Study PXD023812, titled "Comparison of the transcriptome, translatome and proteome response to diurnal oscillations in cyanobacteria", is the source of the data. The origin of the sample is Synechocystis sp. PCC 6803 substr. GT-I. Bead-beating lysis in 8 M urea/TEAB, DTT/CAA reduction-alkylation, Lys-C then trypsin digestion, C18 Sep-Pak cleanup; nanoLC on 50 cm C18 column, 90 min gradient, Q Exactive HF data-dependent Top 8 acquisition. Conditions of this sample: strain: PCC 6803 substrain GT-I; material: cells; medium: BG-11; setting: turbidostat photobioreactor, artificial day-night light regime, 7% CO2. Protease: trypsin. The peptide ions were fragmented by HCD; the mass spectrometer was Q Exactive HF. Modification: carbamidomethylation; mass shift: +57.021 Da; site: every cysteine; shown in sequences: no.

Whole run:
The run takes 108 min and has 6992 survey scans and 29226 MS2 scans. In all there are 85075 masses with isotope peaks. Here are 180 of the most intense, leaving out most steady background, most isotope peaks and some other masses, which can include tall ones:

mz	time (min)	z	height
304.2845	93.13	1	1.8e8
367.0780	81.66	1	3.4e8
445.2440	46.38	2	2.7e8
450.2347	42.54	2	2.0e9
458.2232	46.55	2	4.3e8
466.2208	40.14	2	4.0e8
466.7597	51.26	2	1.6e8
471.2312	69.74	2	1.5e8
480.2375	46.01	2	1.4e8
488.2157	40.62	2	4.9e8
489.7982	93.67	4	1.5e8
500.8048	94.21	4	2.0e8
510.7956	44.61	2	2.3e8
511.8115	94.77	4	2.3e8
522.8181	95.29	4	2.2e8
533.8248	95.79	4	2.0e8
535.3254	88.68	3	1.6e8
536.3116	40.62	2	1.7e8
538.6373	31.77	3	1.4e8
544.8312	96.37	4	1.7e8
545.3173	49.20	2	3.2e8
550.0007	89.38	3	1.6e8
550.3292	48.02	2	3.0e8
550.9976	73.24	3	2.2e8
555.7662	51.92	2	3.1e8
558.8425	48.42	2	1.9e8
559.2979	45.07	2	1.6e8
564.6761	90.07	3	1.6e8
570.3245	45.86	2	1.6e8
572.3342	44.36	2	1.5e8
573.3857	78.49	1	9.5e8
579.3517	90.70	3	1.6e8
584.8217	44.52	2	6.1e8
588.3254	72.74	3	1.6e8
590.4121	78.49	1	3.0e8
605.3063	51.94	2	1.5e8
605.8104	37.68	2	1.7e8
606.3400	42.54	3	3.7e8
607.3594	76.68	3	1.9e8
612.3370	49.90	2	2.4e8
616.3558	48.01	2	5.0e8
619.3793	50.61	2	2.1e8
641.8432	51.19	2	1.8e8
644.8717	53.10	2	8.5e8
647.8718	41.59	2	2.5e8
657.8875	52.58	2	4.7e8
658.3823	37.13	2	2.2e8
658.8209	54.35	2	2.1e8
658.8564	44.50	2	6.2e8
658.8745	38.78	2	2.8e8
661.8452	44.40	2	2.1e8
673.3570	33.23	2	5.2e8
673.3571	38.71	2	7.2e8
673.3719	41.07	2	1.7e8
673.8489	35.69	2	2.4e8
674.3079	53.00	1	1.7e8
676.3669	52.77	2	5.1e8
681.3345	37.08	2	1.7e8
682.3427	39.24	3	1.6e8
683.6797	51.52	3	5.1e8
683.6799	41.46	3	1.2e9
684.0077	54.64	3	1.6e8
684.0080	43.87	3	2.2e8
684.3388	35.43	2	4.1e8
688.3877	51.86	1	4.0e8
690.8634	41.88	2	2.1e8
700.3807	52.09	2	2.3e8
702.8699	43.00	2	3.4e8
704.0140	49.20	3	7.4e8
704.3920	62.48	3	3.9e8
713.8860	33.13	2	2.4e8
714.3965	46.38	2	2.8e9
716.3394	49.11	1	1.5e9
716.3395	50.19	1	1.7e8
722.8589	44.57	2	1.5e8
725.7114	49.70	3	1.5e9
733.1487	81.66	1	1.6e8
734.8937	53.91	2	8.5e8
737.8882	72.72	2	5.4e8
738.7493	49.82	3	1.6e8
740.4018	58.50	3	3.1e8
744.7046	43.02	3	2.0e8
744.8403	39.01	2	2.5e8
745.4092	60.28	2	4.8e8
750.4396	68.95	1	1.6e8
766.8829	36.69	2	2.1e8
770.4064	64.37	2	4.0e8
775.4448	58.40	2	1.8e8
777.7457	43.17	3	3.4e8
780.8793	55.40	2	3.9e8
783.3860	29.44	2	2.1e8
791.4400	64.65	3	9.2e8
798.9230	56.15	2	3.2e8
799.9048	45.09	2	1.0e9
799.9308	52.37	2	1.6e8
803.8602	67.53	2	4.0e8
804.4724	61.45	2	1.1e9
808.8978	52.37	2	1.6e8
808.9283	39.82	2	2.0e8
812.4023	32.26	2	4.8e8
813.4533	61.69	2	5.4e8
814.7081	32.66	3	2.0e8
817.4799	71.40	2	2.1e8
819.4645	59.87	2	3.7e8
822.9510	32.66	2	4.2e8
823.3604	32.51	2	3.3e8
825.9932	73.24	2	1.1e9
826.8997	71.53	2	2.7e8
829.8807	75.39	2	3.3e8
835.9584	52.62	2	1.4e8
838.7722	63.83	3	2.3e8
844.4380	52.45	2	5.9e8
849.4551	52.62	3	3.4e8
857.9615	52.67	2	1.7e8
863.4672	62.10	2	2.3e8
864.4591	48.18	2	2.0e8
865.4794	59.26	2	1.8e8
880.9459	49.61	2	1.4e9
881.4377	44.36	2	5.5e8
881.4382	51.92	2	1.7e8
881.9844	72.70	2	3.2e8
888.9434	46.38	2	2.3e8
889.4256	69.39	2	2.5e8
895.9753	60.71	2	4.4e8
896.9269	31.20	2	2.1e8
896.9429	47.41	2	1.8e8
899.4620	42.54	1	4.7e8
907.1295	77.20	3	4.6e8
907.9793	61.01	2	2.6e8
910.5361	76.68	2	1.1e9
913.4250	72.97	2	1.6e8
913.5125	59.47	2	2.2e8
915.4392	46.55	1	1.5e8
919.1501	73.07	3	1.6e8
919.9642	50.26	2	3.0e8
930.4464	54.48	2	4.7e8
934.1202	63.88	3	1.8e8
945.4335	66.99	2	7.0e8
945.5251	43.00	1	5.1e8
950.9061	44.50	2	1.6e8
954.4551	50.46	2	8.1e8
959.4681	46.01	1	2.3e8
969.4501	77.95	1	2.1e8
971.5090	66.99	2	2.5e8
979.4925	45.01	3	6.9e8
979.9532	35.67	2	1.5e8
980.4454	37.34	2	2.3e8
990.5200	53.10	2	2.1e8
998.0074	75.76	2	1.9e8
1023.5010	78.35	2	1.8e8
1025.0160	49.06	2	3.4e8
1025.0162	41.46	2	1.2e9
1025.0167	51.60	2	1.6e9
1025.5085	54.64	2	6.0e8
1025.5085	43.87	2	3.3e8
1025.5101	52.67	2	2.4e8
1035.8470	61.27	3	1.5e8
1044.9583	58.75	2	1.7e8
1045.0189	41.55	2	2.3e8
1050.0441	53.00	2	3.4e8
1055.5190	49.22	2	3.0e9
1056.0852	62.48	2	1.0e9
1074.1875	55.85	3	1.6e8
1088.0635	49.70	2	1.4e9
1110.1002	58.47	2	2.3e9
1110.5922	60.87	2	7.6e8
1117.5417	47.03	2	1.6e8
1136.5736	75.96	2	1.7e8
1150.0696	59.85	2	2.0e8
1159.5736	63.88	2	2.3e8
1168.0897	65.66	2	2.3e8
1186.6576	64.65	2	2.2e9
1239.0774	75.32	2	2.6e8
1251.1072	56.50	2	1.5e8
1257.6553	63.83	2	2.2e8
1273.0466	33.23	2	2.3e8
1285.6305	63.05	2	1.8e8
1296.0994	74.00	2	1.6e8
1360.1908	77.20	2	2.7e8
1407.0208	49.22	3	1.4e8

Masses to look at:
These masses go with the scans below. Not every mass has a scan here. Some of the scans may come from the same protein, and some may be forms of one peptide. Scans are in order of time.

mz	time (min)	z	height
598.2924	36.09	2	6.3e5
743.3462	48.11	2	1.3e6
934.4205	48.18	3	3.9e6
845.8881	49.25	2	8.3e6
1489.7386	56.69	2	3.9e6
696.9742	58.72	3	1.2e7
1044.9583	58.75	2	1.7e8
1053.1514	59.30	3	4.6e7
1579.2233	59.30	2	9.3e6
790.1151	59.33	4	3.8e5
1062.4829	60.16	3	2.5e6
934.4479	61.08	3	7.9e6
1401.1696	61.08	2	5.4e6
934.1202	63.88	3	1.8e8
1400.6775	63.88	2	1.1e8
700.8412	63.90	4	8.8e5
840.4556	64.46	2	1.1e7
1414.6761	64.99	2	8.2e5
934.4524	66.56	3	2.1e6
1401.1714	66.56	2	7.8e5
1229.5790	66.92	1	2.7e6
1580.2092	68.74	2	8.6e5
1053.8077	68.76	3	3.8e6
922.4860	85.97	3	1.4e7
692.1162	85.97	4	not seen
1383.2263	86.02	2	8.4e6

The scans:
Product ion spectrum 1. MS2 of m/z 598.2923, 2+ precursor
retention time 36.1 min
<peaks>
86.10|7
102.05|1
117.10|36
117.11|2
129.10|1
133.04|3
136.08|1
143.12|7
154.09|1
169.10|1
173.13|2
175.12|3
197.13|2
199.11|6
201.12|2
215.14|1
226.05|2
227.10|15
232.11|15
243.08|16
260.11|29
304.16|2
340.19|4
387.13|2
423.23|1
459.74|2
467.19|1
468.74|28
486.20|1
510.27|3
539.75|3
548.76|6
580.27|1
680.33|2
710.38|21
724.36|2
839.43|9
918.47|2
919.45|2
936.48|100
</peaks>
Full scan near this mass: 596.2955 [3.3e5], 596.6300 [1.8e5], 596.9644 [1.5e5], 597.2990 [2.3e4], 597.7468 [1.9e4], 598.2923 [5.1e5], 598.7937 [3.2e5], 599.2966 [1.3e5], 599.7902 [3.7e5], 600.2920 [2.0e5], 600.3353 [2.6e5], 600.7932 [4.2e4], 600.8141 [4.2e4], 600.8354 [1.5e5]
First choice: VCPEISSFTR (99%)
Peaks accounted for: y(8) (936.48), b(2) (260.11), y(8)^2 (468.74), y(6) (710.38), a(2) (232.11), internal-PE (227.10), y(7) (839.43), imm L/I (86.10), y(9)^2 (548.76), internal-PE-CO (199.11), internal-PEI (340.19), imm C(cam) (133.04), y(1) (175.12), y(4) (510.27), y(9)-H2O^2 (539.75), internal-IS (201.12), internal-IS-CO (173.13), y(8)-NH3 (919.45), y(8)-H2O (918.47), internal-CPE (387.13), y(8)-H2O^2 (459.74), imm E (102.05), y(3) (423.23), y(5)-NH3 (580.27), b(4) (486.20)

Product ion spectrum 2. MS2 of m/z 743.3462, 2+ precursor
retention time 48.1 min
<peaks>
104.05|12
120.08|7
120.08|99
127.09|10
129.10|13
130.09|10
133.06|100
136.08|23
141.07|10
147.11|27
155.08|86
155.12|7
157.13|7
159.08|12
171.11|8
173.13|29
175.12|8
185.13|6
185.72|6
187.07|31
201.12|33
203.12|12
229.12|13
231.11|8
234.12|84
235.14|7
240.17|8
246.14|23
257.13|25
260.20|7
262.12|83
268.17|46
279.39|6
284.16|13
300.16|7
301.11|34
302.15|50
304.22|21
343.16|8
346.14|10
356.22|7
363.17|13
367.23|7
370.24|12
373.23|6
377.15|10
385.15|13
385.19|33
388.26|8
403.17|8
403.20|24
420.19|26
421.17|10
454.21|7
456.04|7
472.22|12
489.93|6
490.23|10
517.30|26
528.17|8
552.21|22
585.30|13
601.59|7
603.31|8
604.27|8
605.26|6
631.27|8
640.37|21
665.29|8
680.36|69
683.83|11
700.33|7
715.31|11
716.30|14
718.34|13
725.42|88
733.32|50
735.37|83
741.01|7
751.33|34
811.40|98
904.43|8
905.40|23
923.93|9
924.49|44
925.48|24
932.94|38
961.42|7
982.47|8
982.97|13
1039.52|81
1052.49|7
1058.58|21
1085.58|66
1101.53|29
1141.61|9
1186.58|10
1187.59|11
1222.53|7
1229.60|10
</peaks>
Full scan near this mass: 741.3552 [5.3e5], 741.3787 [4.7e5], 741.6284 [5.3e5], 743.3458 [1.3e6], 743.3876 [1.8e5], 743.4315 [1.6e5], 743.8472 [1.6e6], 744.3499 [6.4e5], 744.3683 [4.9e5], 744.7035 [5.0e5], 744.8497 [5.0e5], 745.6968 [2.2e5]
First choice: NFTGTTEPGFTSIN (99%)
Peaks accounted for: y(1) (133.06), imm F (120.08), a(2) (234.12), b(2) (262.12), y(7) (735.37), internal-PGF (302.15), b(7)-H2O (733.32), b(7) (751.33), b(4) (420.19), internal-PGFT (403.20), y(2) (246.14), b(9) (905.40), y(2)-NH3 (229.12), b(3) (363.17), y(7)-NH3 (718.34), internal-PGFTS (490.23), b(3)-NH3 (346.14), b(4)-NH3 (403.17), b(6)-H2O (604.27), internal-PGFTSI (603.31), b(12)-H2O (1222.53), b(6)-NH3 (605.26)

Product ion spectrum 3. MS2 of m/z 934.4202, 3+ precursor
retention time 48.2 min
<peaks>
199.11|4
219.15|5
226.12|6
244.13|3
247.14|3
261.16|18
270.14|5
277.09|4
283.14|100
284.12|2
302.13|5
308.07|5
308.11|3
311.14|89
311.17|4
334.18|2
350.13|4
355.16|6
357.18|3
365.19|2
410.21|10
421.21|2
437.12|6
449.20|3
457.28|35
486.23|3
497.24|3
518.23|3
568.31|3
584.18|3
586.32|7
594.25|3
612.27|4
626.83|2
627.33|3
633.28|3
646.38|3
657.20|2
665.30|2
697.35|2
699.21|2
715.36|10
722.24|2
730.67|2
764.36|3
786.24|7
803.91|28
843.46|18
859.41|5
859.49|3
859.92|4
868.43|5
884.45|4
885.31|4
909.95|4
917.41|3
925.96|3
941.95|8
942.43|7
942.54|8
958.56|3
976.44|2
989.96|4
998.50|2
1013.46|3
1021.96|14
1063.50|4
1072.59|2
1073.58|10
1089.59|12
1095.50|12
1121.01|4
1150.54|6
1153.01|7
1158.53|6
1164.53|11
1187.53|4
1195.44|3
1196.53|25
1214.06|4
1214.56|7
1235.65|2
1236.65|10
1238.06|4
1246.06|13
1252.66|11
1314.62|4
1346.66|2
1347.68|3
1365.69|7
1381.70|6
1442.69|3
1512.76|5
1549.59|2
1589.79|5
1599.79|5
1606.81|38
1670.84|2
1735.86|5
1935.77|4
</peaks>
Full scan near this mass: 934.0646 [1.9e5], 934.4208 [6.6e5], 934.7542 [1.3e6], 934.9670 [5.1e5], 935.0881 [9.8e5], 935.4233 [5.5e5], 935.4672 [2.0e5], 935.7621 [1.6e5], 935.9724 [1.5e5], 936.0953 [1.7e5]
First choice: YFVSDFCM[+15.9949]EPQEYFVKEEPVNK (99%)
Peaks accounted for: a(2) (283.14), b(2) (311.14), y(13) (1606.81), y(4) (457.28), y(13)^2 (803.91), y(19)^2 (1196.53), y(7) (843.46), y(2) (261.16), y(16)^2 (1021.96), y(20)^2 (1246.06), y(9) (1089.59), y(17)^2 (1095.50), y(10) (1252.66), y(19)-CH4SO^2 (1164.53), b(3) (410.21), y(6) (715.36), y(15)^2 (941.95), y(5) (586.32), y(18)^2 (1153.01), y(20)-CH4SO^2 isotope (1214.56), internal-PQ (226.12), internal-EPQ (355.16), internal-CM[+15.9949]E (437.12), y(11) (1381.70), y(13)-NH3 (1589.79), internal-FV-CO (219.15), y(14) (1735.86), internal-VSD (302.13), internal-CM[+15.9949] (308.07), y(14)^2 (868.43), y(16)-CH4SO^2 (989.96), internal-M[+15.9949]E (277.09), y(14)-NH3^2 (859.92), internal-PVN (311.17), y(17)-CH4SO^2 (1063.50), y(20)-CH4SO^2 (1214.06), internal-SDF (350.13), y(19)-H2O^2 (1187.53), y(18)-CH4SO^2 (1121.01), b(5) (612.27), y(15)-CH4SO^2 (909.95), b(4) (497.24), internal-PQEY (518.23), y(2)-NH3 (244.13), y(16)-NH3^2 (1013.46), b(9) (1195.44), y(5)-H2O (568.31), internal-FCM[+15.9949]E (584.18), internal-FC (308.11), internal-FV (247.14), internal-FVSD (449.20), b(5)-H2O (594.25), internal-PQEYFV (764.36), y(10)^2 isotope (627.33), y(6)-H2O (697.35), y(10)^2 (626.83), b(12) (1549.59), internal-VSD-H2O (284.12), internal-FVS (334.18)

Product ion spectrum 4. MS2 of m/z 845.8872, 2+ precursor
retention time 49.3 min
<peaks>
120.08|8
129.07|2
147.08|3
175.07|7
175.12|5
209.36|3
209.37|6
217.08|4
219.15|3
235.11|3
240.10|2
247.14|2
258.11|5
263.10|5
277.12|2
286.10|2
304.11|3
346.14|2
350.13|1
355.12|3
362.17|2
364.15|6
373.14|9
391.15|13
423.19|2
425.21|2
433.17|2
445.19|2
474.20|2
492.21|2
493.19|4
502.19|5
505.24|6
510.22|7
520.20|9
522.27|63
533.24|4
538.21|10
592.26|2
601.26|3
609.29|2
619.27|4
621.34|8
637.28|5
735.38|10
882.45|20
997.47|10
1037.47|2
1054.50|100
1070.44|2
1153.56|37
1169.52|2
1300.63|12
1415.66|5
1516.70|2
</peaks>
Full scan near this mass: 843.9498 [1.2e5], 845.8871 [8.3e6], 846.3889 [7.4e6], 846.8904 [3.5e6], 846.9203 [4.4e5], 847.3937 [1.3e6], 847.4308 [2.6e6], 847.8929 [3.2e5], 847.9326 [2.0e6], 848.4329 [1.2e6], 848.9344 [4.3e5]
First choice: SSTDFVGDFNVPSYR (99%)
Peaks accounted for: y(9) (1054.50), y(4) (522.27), y(10) (1153.56), y(7) (882.45), b(4) (391.15), y(11) (1300.63), y(8) (997.47), y(6) (735.38), b(5) (538.21), b(4)-H2O (373.14), b(5)-H2O (520.20), imm F (120.08), y(5) (621.34), b(2) (175.07), a(5) (510.22), internal-TDF (364.15), y(4)-NH3 (505.24), internal-DF (263.10), y(12) (1415.66), b(3)-H2O (258.11), y(1) (175.12), b(6) (637.28), internal-TD (217.08), b(6)-H2O (619.27), internal-FV-CO (219.15), a(2) (147.08), internal-DF-CO (235.11), internal-STD (304.11), y(9)-NH3 (1037.47), internal-FV (247.14), b(11) (1169.52), internal-TDF-H2O (346.14), y(3) (425.21), a(6) (609.29), b(10) (1070.44), internal-DFV (362.17), y(13) (1516.70), internal-STD-H2O (286.10)

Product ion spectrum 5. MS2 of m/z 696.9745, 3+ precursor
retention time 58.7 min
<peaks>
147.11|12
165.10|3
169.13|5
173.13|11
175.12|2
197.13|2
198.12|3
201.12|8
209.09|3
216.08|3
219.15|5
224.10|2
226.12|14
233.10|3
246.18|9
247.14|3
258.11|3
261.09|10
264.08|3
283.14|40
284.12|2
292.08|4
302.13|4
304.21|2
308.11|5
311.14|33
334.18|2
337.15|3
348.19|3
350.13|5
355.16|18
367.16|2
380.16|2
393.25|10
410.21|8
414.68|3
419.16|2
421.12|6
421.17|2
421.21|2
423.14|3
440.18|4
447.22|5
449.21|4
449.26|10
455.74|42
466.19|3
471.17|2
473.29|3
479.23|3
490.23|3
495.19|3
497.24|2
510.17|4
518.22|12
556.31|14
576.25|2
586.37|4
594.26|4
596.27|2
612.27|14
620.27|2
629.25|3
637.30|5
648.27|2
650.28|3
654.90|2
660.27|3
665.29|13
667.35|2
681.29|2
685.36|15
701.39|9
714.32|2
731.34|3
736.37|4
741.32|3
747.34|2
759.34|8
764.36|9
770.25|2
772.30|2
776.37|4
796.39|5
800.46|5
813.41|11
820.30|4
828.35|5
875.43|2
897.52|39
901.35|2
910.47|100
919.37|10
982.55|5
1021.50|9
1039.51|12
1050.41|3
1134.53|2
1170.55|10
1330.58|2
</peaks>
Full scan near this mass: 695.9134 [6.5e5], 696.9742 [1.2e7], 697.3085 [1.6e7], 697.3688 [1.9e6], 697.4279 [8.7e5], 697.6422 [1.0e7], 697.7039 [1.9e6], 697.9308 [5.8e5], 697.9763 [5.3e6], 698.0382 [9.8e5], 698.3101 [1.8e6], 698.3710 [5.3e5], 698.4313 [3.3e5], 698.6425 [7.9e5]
Against scan 3, the neutral mass is about 712.34 Da lighter. The peaks in common include that scan's b(2), b(3), b(4) and b(5).
First choice: YFVSDFCMEPQEYFVK (99%)
Peaks accounted for: y(7) (910.47), y(7)^2 (455.74), a(2) (283.14), b(2) (311.14), internal-EPQ (355.16), y(5) (685.36), internal-PQ (226.12), y(4) (556.31), b(5) (612.27), internal-PQEYF (665.29), internal-PQEY (518.22), y(1) (147.11), y(8) (1039.51), y(6) (813.41), internal-ME (261.09), b(7) (919.37), y(9) (1170.55), y(3) (393.25), internal-PQEYFV (764.36), y(8)-H2O (1021.50), y(2) (246.18), b(6) (759.34), b(3) (410.21), internal-CME (421.12), internal-FC (308.11), y(7)-NH3^2 (447.22), internal-SDF (350.13), internal-FV-CO (219.15), y(6)-NH3 (796.39), internal-VSD (302.13), internal-CM (292.08), internal-SDFC (510.17), b(5)-H2O (594.26), internal-FVSD (449.21), internal-EYF (440.18), internal-QE (258.11), internal-EPQ-H2O (337.15), a(6) (731.34), b(6)-H2O (741.32), internal-ME-CO (233.10), internal-DFC (423.14), internal-CM-CO (264.08), internal-FV (247.14), b(8) (1050.41), b(4)-H2O (479.23), internal-PQ-CO (198.12), b(4) (497.24), y(5)-H2O (667.35), internal-VSD-H2O (284.12), b(7)-H2O (901.35), y(3)^2 (197.13), y(10) (1330.58), internal-QEY (421.17), y(5)-H2O^2 (334.18)
Further peaks fit a co-eluting peptide: TVFVSSSMGPSIPVDINALR, 3+, precursor 697.37. Ions: y(1) (175.12), b(2) (201.12), b(3) (348.19), y(4) (473.29), y(5) (586.37), y(6) (701.39), y(7) (800.46), y(8) (897.52)

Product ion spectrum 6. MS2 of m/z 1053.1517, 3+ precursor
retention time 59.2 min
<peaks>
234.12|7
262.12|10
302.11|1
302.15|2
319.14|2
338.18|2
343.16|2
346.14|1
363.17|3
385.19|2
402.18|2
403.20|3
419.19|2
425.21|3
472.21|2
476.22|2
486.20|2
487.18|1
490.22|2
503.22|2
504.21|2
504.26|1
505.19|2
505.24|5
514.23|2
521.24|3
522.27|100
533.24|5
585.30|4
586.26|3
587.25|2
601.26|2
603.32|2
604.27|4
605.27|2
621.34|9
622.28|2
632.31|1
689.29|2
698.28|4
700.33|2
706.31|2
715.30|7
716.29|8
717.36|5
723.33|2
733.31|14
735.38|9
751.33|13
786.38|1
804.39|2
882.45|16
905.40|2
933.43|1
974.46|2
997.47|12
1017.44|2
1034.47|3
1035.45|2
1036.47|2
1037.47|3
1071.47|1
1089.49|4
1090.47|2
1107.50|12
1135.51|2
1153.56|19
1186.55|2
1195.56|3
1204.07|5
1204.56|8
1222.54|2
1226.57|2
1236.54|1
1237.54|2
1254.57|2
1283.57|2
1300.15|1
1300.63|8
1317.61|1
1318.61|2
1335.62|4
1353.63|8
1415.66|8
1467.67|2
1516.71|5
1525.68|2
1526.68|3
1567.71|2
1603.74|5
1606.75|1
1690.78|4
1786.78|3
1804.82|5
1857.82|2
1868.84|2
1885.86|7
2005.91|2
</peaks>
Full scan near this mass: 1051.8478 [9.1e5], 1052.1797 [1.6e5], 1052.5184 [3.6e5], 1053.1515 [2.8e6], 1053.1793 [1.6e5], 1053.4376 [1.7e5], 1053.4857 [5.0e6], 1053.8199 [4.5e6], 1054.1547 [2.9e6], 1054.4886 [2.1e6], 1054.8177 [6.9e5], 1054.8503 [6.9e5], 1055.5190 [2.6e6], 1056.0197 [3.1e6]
Compared with scan 4, this peptide measures about 1466.67 Da heavier. Shared peaks include scan 4's y(5), y(6), y(7), y(8), y(10), y(11), y(12) and y(13). Shifted by that mass: scan 4's b(4) to 1857.82 (b(18) here).
First choice: NFTGTTEPGFTSINSSTDFVGDFNVPSYR (99%)
Peaks accounted for: y(4) (522.27), y(10) (1153.56), y(7) (882.45), b(7)-H2O (733.31), b(7) (751.33), y(8) (997.47), b(2) (262.12), y(5) (621.34), y(6) (735.38), y(11) (1300.63), y(22)^2 isotope (1204.56), b(13) (1353.63), y(12) (1415.66), a(2) (234.12), y(13) (1516.71), y(16) (1804.82), y(4)-NH3 (505.24), y(22)^2 (1204.07), y(14) (1603.74), b(13)-H2O (1335.62), y(15) (1690.78), b(6)-H2O (604.27), b(3) (363.17), y(9)-NH3 (1037.47), b(10)-H2O (1034.47), y(3) (425.21), b(5) (521.24), internal-PGFT (403.20), y(22)-NH3^2 (1195.56), b(10)-NH3 (1035.45), b(5)-H2O (503.22), b(12)-H2O (1222.54), internal-PGFTSI (603.32), b(11)-H2O (1135.51), y(2) (338.18), b(9) (905.40), b(14) (1467.67), internal-PGF (302.15), b(4)-H2O (402.18), b(6) (622.28), b(18) (1857.82), b(5)-NH3 (504.21), a(7) (723.33), internal-DFNV (476.22), internal-DFVG (419.19), y(4)-H2O (504.26), b(3)-NH3 (346.14)

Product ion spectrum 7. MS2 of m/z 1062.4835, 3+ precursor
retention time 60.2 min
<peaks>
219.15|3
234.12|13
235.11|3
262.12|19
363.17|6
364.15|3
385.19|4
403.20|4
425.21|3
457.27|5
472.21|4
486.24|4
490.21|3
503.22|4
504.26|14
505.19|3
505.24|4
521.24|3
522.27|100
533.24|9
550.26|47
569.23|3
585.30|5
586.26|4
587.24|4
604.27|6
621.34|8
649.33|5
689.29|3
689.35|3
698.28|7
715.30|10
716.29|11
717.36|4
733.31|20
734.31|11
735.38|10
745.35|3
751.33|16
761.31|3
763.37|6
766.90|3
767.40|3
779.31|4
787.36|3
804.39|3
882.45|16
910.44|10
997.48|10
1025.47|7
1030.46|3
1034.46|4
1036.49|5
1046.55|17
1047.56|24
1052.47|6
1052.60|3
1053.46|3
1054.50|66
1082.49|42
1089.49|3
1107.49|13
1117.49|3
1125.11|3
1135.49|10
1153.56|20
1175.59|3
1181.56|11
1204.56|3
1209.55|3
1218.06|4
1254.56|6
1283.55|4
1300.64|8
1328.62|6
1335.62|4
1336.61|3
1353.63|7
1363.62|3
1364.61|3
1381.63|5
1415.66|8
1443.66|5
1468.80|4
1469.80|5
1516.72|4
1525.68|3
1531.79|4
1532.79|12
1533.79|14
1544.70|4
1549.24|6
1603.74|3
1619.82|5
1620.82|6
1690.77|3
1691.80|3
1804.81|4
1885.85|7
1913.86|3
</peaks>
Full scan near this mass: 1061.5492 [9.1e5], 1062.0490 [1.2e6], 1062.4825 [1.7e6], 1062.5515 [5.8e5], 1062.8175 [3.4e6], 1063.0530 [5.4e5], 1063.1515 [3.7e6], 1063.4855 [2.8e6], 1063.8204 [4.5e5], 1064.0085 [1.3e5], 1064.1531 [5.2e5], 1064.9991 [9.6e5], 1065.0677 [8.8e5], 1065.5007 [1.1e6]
First choice: none found

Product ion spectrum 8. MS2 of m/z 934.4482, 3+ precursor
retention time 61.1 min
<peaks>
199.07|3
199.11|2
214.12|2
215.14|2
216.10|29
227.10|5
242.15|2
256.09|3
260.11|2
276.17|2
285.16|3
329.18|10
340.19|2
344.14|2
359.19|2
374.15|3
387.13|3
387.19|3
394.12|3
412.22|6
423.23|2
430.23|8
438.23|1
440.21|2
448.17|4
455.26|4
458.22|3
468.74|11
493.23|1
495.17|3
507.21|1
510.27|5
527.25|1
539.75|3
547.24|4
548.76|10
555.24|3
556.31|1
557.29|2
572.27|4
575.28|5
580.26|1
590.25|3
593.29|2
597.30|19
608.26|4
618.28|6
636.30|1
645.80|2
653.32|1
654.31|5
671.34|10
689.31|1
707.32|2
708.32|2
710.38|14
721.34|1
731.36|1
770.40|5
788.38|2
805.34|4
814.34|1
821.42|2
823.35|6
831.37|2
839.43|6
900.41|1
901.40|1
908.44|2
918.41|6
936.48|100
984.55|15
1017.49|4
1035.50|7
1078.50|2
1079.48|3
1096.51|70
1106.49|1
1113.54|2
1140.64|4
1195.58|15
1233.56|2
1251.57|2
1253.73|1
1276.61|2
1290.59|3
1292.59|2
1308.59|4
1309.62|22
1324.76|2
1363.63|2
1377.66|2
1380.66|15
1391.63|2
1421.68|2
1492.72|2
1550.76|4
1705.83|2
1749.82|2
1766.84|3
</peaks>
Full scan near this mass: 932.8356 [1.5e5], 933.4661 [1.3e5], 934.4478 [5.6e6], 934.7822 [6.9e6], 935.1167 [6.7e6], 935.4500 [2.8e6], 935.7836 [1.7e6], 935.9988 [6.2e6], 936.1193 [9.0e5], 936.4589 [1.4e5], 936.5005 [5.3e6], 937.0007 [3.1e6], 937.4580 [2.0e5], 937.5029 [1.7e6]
Relative to scan 1, the neutral mass is about 1605.75 Da heavier. Shared peaks include that scan's y(3), y(4), y(6), y(7), y(8), y(8)^2 and y(9)^2.
First choice: SQLTYDDIVN[+0.9840]TGLANVCPEISSFTR (99%)
Peaks accounted for: y(8) (936.48), y(9) (1096.51), b(2) (216.10), y(11) (1309.62), y(5) (597.30), y(12) (1380.66), y(10) (1195.58), y(6) (710.38), y(8)^2 (468.74), y(9)^2 (548.76), b(3) (329.18), b(4) (430.23), b(9) (1035.50), b(4)-H2O (412.22), y(7) (839.43), b(8)-H2O (918.41), b(7) (823.35), b(5)-H2O (575.28), y(4) (510.27), internal-PE (227.10), b(9)-H2O (1017.49), b(7)-H2O (805.34), b(12) (1308.59), y(14) (1550.76), y(9)-NH3 (1079.48), internal-ANV (285.16), internal-N[+0.9840]TGL (387.19), y(16) (1766.84), internal-TYDD (495.17), internal-NVC (374.15), internal-YDD (394.12), y(9)-H2O^2 (539.75), internal-CPE (387.13), b(12)-H2O (1290.59), b(2)-NH3 (199.07), b(6) (708.32), y(11)-NH3 (1292.59), internal-VC (260.11), internal-LT (215.14), b(11) (1251.57), y(3) (423.23), y(12)-NH3 (1363.63), internal-QL (242.15), internal-NV (214.12), y(2) (276.17), b(5) (593.29), internal-PE-CO (199.11), internal-DDI (344.14), internal-PEI (340.19), b(14) (1492.72), y(7)-H2O (821.42), y(9)-H2O (1078.50), b(13) (1421.68), b(16) (1705.83), b(11)-H2O (1233.56), y(16)-NH3 (1749.82), internal-YDDI (507.21), internal-LTYD (493.23)

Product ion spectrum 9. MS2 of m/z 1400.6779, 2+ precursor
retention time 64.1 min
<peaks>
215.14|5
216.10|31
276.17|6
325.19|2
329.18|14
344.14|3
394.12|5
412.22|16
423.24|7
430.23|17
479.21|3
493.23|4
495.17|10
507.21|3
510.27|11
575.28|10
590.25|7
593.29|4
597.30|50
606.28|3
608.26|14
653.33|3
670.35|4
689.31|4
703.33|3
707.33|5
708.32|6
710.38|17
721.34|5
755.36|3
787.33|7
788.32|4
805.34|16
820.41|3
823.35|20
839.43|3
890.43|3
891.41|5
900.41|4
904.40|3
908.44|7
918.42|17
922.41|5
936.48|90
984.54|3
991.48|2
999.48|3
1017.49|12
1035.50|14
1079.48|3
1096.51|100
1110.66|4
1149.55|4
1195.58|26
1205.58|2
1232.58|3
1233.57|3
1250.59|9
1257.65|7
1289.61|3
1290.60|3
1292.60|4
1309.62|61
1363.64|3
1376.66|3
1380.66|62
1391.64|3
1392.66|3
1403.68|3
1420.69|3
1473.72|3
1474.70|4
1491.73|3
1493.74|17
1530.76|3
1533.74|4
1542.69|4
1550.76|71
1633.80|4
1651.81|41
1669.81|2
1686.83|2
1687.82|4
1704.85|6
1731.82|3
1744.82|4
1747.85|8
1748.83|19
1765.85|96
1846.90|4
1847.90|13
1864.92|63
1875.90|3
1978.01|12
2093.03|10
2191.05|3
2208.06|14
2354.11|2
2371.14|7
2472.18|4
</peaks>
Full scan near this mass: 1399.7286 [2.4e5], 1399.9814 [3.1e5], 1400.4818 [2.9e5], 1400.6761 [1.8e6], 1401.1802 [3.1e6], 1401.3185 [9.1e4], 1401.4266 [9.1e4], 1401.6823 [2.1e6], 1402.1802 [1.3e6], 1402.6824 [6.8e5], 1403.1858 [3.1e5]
Against scan 8, the neutral mass is about 0.98 Da lighter. Shared peaks include scan 8's y(6), y(7), y(8), y(9), y(10), y(11), y(12) and y(14). Moved by the same mass: scan 8's b(11) to 1250.59, b(13) to 1420.69, b(14) to 1491.73, b(16) to 1704.85, y(16) to 1765.85.
First choice: SQLTYDDIVNTGLANVCPEISSFTR (99%)
Peaks accounted for: y(9) (1096.51), y(16) (1765.85), y(8) (936.48), y(14) (1550.76), y(17) (1864.92), y(12) (1380.66), y(11) (1309.62), y(5) (597.30), y(15) (1651.81), b(2) (216.10), y(10) (1195.58), b(7) (823.35), y(16)-NH3 (1748.83), y(13) (1493.74), y(6) (710.38), b(4) (430.23), b(8)-H2O (918.42), b(4)-H2O (412.22), b(7)-H2O (805.34), b(3) (329.18), y(20) (2208.06), b(9) (1035.50), y(17)-NH3 (1847.90), b(9)-H2O (1017.49), y(18) (1978.01), y(4) (510.27), b(5)-H2O (575.28), y(19) (2093.03), internal-TYDD (495.17), b(11) (1250.59), y(16)-H2O (1747.85), y(21) (2371.14), y(3) (423.24), y(2) (276.17), b(6) (708.32), b(16) (1704.85), internal-LT (215.14), internal-YDD (394.12), b(16)-NH3 (1687.82), y(15)-H2O (1633.80), b(5) (593.29), b(14)-NH3 (1474.70), y(22) (2472.18), internal-LTYD (493.23), y(14)-NH3 (1533.74), b(10) (1149.55), y(11)-NH3 (1292.60), b(13)-NH3 (1403.68), b(11)-NH3 (1233.57), y(12)-NH3 (1363.64), b(13) (1420.69), b(11)-H2O (1232.58), b(14) (1491.73), internal-DDI (344.14), internal-YDDI (507.21), y(9)-NH3 (1079.48), y(7) (839.43), b(12)-NH3 (1290.60), b(12)-H2O (1289.61), b(14)-H2O (1473.72), y(21)-NH3 (2354.11), b(16)-H2O (1686.83)

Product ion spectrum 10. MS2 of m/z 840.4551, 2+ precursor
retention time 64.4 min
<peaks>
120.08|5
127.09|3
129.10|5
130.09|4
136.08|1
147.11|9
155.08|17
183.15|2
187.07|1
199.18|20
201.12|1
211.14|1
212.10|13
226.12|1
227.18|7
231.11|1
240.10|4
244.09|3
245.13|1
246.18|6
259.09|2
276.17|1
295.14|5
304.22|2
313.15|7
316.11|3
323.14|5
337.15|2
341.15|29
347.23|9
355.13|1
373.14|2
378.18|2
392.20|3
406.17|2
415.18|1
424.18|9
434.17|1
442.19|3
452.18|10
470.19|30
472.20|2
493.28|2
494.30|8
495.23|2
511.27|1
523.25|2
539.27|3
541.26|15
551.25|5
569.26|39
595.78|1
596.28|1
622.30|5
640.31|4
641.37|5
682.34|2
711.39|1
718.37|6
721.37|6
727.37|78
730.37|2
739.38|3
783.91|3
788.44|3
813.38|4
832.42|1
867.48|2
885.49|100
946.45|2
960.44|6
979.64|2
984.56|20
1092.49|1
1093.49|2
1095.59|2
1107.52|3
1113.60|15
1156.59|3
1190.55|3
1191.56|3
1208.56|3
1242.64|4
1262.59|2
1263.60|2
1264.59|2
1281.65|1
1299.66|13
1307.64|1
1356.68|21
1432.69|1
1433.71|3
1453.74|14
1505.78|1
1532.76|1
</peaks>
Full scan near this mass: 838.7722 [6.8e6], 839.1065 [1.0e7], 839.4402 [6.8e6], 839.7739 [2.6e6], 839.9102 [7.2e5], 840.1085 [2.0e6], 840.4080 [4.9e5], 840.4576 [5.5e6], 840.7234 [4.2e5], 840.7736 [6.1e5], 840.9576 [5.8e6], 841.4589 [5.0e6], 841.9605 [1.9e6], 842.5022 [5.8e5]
First choice: LLPGGEEVPFFFTVK (99%)
Peaks accounted for: y(7) (885.49), y(13)^2 (727.37), internal-PGGEEV (569.26), internal-PGGEE (470.19), internal-PGGE (341.15), y(12) (1356.68), y(8) (984.56), a(2) (199.18), internal-PG (155.08), y(9) (1113.60), y(13) (1453.74), internal-PGG (212.10), y(11) (1299.66), y(3) (347.23), y(1) (147.11), y(4) (494.30), b(2) (227.18), y(13)-H2O^2 (718.37), y(2) (246.18), imm F (120.08), y(5) (641.37), y(1)-H2O (129.10), internal-PFFFT (640.31), y(1)-NH3 (130.09), y(10) (1242.64), internal-PFFFTV (739.38), internal-GGE (244.09), internal-PFF (392.20), internal-PG-CO (127.09), y(14)^2 (783.91), internal-PFFF (539.27), y(6) (788.44), internal-GEE (316.11), y(7)-H2O (867.48), internal-GGEE (373.14), y(9)-H2O (1095.59), internal-EE (259.09), internal-LP-CO (183.15), internal-GE (187.07), internal-TV (201.12), internal-LP (211.14), y(11)-H2O (1281.65), internal-PF (245.13), internal-GEEV (415.18)

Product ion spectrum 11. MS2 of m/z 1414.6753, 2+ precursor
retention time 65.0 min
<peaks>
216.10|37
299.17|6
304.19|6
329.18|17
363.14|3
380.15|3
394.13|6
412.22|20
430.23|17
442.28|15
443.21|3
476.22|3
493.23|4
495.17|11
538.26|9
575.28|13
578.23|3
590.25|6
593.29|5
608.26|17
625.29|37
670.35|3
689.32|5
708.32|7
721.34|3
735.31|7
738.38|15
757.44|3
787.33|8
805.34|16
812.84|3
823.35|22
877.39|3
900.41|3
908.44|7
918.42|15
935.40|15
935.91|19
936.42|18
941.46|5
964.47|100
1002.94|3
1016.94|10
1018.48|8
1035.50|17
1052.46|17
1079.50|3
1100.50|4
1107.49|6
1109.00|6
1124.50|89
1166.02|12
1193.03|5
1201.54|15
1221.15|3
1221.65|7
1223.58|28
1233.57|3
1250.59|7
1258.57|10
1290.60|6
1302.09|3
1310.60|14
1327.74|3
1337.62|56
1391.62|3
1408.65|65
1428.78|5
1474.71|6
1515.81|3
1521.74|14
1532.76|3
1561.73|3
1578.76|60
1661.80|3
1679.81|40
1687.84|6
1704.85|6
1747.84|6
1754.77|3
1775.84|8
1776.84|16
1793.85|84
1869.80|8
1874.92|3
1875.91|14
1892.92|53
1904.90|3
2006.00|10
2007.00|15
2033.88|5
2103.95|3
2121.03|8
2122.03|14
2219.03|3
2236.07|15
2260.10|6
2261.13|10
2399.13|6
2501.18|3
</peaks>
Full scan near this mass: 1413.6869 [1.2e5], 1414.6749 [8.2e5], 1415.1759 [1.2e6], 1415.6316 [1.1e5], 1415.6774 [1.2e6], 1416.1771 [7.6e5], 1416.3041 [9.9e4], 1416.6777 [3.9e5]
Compared with scan 9, the neutral mass is about 27.99 Da heavier. Recurring here: scan 9's b(3), b(4), b(5), b(6), b(7), b(9), b(11) and b(16). Moved by the same mass: scan 9's y(4) to 538.26, y(5) to 625.29, y(6) to 738.38, y(8) to 964.47, y(9) to 1124.50.
First choice: SQLTYDDIVNTGLANVCPEISS[+27.9949]FTR (50%); or SQLTYDDIVNTGLANVCPEISSFT[+27.9949]R (35%)
Fragments explained for the first candidate: y(8) (964.47), y(9) (1124.50), y(16) (1793.85), y(12) (1408.65), y(14) (1578.76), y(11) (1337.62), y(17) (1892.92), y(15) (1679.81), b(2) (216.10), y(5) (625.29), y(10) (1223.58), b(7) (823.35), b(4)-H2O (412.22), b(8) (936.42), b(4) (430.23), b(9) (1035.50), b(3) (329.18), y(16)-NH3 (1776.84), b(7)-H2O (805.34), b(8)-H2O (918.42), y(20) (2236.07), y(6) (738.38), y(18) isotope (2007.00), y(19) isotope (2122.03), y(13) (1521.74), b(5)-H2O (575.28), internal-TYDD (495.17), y(18) (2006.00), y(4) (538.26), y(16)-H2O (1775.84), y(19) (2121.03), b(9)-NH3 (1018.48), b(6) (708.32), b(11) (1250.59), a(8) (908.44), internal-YDD (394.13), y(21) (2399.13), y(9)-NH3 (1107.49), internal-LAN (299.17), b(16) (1704.85), b(14)-NH3 (1474.71), b(5) (593.29), internal-PEISS[+27.9949]F (689.32), internal-LTYD (493.23), b(11)-NH3 (1233.57), y(15)-H2O (1661.80), y(17)-H2O (1874.92), internal-TYD (380.15), y(12)-NH3 (1391.62), internal-DDIV (443.21), y(20)-NH3 (2219.03), y(14)-NH3 (1561.73)

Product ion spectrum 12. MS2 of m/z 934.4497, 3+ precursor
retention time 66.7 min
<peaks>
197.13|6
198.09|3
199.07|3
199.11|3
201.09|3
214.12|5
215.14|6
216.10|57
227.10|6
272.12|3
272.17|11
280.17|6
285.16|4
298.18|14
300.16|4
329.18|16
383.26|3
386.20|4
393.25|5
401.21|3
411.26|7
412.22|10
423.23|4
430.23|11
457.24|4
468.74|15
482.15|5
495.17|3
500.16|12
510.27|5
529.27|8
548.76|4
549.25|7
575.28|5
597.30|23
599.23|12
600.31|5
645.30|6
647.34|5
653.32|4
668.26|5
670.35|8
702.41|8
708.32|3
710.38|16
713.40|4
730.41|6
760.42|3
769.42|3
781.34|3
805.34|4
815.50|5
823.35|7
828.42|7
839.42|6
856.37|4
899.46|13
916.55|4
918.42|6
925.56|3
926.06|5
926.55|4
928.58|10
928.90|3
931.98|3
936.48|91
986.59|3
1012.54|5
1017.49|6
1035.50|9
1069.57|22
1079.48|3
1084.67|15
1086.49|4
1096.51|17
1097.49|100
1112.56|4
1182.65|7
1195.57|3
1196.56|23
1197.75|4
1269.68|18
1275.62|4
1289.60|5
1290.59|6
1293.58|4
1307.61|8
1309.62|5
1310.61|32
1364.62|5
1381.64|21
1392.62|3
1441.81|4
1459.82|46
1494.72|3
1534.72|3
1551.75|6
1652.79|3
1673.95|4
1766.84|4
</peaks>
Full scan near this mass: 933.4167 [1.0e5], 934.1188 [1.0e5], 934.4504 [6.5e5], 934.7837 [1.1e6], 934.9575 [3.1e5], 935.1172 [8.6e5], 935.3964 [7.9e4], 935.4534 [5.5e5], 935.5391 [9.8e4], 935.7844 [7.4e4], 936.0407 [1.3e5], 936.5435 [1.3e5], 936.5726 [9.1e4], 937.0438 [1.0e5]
Same precursor as scan 8, but 6 min later. A modification may sit on another residue here, which would move the fragments between the two sites. Shared peaks include that scan's y(6), y(7), y(8), y(8)^2, y(9), y(9)^2, y(10) and y(16).
First choice: SQLTYDDIVNTGLAN[+0.9840]VCPEISSFTR (85%)
Peaks accounted for: y(8) (936.48), b(2) (216.10), y(11) (1310.61), y(5) (597.30), y(12) (1381.64), y(9) (1096.51), y(6) (710.38), b(3) (329.18), y(8)^2 (468.74), b(4) (430.23), b(4)-H2O (412.22), b(9) (1035.50), b(12) (1307.61), b(7) (823.35), internal-PE (227.10), y(7) (839.42), internal-LT-H2O (197.13), b(12)-NH3 (1290.59), internal-LT (215.14), b(9)-H2O (1017.49), b(8)-H2O (918.42), y(14) (1551.75), y(4) (510.27), b(5)-H2O (575.28), b(12)-H2O (1289.60), y(12)-NH3 (1364.62), internal-VN (214.12), b(7)-H2O (805.34), y(16) (1766.84), y(9)^2 (548.76), y(3) (423.23), y(11)-NH3 (1293.58), internal-LAN[+0.9840] (300.16), internal-NTGL (386.20), y(13) (1494.72), y(15) (1652.79), b(2)-H2O (198.09), b(6) (708.32), y(10) (1195.57), b(2)-NH3 (199.07), internal-TYDD (495.17), internal-PE-CO (199.11), y(14)-NH3 (1534.72), y(9)-NH3 (1079.48)

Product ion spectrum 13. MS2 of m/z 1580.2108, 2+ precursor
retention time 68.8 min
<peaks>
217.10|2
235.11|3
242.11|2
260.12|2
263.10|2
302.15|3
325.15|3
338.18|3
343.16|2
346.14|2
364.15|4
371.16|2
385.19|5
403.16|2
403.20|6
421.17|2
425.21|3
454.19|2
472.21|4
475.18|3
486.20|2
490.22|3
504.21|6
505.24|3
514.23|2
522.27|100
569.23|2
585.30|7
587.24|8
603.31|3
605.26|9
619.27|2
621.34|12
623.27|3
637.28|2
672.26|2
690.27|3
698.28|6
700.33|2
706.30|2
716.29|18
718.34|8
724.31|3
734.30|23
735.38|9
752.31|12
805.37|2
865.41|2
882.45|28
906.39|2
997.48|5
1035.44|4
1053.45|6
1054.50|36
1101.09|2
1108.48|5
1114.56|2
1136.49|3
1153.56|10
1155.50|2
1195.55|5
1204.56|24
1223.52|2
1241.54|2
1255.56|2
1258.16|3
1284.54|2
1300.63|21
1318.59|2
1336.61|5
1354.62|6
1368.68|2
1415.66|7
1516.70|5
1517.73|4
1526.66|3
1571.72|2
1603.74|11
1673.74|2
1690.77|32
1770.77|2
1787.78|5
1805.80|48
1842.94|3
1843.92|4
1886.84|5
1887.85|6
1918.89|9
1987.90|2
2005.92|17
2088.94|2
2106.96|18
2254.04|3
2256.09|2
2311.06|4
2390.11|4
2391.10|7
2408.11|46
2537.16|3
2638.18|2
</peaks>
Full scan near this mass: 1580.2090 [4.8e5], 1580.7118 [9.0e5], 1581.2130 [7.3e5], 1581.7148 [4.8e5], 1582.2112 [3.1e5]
Relative to scan 6, the neutral mass is about 1.97 Da heavier. The peaks in common include that scan's y(7), y(8), y(10), y(11), y(12), y(13), y(14) and y(15).
First choice: N[+0.9840]FTGTTEPGFTSIN[+0.9840]SSTDFVGDFNVPSYR (99%)
Peaks accounted for: y(4) (522.27), y(16) (1805.80), y(22) (2408.11), y(9) (1054.50), y(15) (1690.77), y(7) (882.45), y(22)^2 (1204.56), b(7)-H2O (734.30), y(11) (1300.63), y(19) (2106.96), y(18) (2005.92), y(5) (621.34), b(7) (752.31), y(14) (1603.74), y(10) (1153.56), b(6)-H2O (605.26), y(6) (735.38), y(17) (1918.89), y(22)-NH3 (2391.10), y(12) (1415.66), b(13) (1354.62), b(5)-H2O (504.21), b(10) (1053.45), internal-PGFT (403.20), y(8) (997.48), y(16)-H2O (1787.78), y(13) (1516.70), b(13)-H2O (1336.61), y(22)-H2O^2 (1195.55), y(21) (2311.06), y(22)-H2O (2390.11), b(3) (364.15), b(10)-H2O (1035.44), y(20) (2254.04), y(2) (338.18), y(4)-NH3 (505.24), internal-PGF (302.15), a(2) (235.11), b(11)-H2O (1136.49), a(7) (724.31), internal-PGFTSI (603.31), b(6) (623.27), y(23) (2537.16), y(3) (425.21), internal-TGT-H2O (242.11), y(19)-H2O (2088.94), b(2) (263.10), b(12) (1241.54), b(12)-H2O (1223.52), b(4)-H2O (403.16), b(9) (906.39), internal-TGT (260.12), y(15)-NH3 (1673.74), b(3)-H2O (346.14), b(4) (421.17), y(18)-H2O (1987.90)

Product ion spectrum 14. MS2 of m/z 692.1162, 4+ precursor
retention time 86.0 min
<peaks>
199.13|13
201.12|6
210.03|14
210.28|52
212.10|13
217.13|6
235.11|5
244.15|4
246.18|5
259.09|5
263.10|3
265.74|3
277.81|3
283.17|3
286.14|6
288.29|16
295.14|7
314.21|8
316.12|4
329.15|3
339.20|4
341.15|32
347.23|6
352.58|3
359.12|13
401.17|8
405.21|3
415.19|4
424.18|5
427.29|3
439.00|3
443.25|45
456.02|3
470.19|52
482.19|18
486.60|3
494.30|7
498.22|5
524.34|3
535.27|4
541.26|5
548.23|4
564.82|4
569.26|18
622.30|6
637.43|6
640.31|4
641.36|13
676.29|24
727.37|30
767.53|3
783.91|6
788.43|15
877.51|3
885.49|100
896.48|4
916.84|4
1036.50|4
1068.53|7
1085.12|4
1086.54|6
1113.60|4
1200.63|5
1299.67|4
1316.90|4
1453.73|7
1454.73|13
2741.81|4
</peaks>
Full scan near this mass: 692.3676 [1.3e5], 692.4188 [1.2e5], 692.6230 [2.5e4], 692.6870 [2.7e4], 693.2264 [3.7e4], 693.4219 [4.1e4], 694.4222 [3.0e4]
Compared with scan 10, this peptide measures about 1085.54 Da heavier. Shared peaks include that scan's y(5), y(6), y(7), y(9), y(11), y(13), y(13)^2 and y(14)^2.
First choice: DGIDFQPITVLLPGGEEVPFFFTVK (99%)
Peaks accounted for: y(7) (885.49), internal-PGGEE (470.19), y(7)^2 (443.25), internal-PGGE (341.15), y(13)^2 (727.37), b(6) (676.29), internal-PGGEEV (569.26), y(6) (788.43), internal-PGG (212.10), y(5) (641.36), internal-ITV (314.21), b(4) (401.17), y(13) (1453.73), b(10)-H2O (1068.53), y(4) (494.30), internal-PITVLL (637.43), y(14)^2 (783.91), b(10) (1086.54), y(3) (347.23), b(3) (286.14), internal-TV (201.12), internal-DF-CO (235.11), internal-EE (259.09), y(2) (246.18), y(11) (1299.67), b(5) (548.23), internal-PFFFT (640.31), internal-GEE (316.12), internal-QPI (339.20), y(9) (1113.60), internal-ITVL (427.29), internal-PITVL (524.34), internal-DF (263.10)

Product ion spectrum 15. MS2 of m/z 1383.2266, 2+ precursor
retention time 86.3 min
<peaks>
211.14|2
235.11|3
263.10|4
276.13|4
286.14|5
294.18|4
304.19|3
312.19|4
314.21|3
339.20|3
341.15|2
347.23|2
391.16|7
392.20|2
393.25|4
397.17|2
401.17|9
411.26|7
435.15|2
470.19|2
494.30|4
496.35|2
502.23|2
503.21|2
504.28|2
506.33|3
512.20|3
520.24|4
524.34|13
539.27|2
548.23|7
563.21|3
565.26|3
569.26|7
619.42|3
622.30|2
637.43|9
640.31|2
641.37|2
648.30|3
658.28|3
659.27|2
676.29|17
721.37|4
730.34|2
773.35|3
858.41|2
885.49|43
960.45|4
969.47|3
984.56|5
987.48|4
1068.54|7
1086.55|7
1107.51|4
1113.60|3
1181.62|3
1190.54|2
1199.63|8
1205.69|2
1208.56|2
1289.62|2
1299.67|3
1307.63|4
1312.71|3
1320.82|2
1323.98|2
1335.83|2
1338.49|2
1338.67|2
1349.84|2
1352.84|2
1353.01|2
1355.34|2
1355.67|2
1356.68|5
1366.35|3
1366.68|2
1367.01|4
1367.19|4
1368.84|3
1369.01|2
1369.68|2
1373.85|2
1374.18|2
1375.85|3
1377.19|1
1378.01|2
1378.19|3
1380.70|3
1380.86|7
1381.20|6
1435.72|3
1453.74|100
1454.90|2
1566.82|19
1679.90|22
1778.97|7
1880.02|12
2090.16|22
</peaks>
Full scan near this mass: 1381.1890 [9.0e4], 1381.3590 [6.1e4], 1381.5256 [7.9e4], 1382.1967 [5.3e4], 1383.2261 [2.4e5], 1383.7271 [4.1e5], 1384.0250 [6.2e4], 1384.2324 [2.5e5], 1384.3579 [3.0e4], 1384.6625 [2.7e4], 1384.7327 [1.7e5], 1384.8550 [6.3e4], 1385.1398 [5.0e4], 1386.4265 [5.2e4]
The same neutral mass as scan 14, at another charge and at about the same time. The peaks in common include scan 14's b(10), y(3), y(4), y(5), y(7), y(9), y(11) and y(13).
First choice: DGIDFQPITVLLPGGEEVPFFFTVK (99%)
Peaks accounted for: y(13) (1453.74), y(7) (885.49), y(19) (2090.16), y(15) (1679.90), y(14) (1566.82), b(6) (676.29), internal-PITVL (524.34), y(17) (1880.02), internal-PITVLL (637.43), b(4) (401.17), b(11) (1199.63), internal-PGGEEV (569.26), internal-PITV (411.26), y(16) (1778.97), b(5) (548.23), b(10)-H2O (1068.54), internal-DFQ (391.16), b(10) (1086.55), y(12) (1356.68), y(8) (984.56), b(3) (286.14), y(4) (494.30), internal-PIT (312.19), internal-PIT-H2O (294.18), a(5) (520.24), b(9) (987.48), internal-FQ (276.13), internal-DF (263.10), b(9)-H2O (969.47), b(12) (1312.71), y(11) (1299.67), a(6) (648.30), b(6)-H2O (658.28), y(13)-H2O (1435.72), b(11)-H2O (1181.62), internal-DF-CO (235.11), y(9) (1113.60), internal-ITV (314.21), b(7) (773.35), internal-QPI (339.20), y(5) (641.37), internal-PI (211.14), y(3) (347.23), y(12)-H2O (1338.67), internal-PGGE (341.15), internal-PFFFT (640.31), b(6)-NH3 (659.27), internal-PGGEE (470.19), internal-PFF (392.20), internal-PFFF (539.27)

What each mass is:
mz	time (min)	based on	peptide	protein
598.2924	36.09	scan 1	VCPEISSFTR	psbO
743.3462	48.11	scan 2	NFTGTTEPGFTSIN	psbO
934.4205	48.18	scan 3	YFVSDFCM[+15.9949]EPQEYFVKEEPVNK	psbO
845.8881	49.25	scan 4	SSTDFVGDFNVPSYR	psbO
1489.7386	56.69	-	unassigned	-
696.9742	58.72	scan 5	YFVSDFCMEPQEYFVK	psbO
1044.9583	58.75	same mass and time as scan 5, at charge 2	YFVSDFCMEPQEYFVK	psbO
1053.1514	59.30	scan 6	NFTGTTEPGFTSINSSTDFVGDFNVPSYR	psbO
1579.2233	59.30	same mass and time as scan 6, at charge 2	NFTGTTEPGFTSINSSTDFVGDFNVPSYR	psbO
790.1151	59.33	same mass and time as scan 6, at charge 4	NFTGTTEPGFTSINSSTDFVGDFNVPSYR	psbO
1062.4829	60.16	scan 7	unassigned	-
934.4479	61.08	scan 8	SQLTYDDIVN[+0.9840]TGLANVCPEISSFTR	psbO
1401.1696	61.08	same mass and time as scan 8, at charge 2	SQLTYDDIVN[+0.9840]TGLANVCPEISSFTR	psbO
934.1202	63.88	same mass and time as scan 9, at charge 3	SQLTYDDIVNTGLANVCPEISSFTR	psbO
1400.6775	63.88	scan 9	SQLTYDDIVNTGLANVCPEISSFTR	psbO
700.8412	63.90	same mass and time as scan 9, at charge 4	SQLTYDDIVNTGLANVCPEISSFTR	psbO
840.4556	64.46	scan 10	LLPGGEEVPFFFTVK	psbO
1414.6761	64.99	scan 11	SQLTYDDIVNTGLANVCPEISS[+27.9949]FTR (site uncertain)	psbO
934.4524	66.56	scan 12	SQLTYDDIVNTGLAN[+0.9840]VCPEISSFTR	psbO
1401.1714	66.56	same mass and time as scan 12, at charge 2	SQLTYDDIVNTGLAN[+0.9840]VCPEISSFTR	psbO
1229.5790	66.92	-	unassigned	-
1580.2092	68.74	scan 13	N[+0.9840]FTGTTEPGFTSIN[+0.9840]SSTDFVGDFNVPSYR	psbO
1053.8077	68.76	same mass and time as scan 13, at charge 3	N[+0.9840]FTGTTEPGFTSIN[+0.9840]SSTDFVGDFNVPSYR	psbO
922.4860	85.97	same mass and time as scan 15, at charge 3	DGIDFQPITVLLPGGEEVPFFFTVK	psbO
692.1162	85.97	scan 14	DGIDFQPITVLLPGGEEVPFFFTVK	psbO
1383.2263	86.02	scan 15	DGIDFQPITVLLPGGEEVPFFFTVK	psbO

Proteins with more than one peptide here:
- Scans 1, 2, 3, 4, 5, 6, 8, 9, 10, 11, 12, 13, 14 and 15: 9 peptides of Photosystem II extrinsic protein O (psbO, P10549). These scans cover residues 32-56, 67-88 and 128-181 of its 274 residues.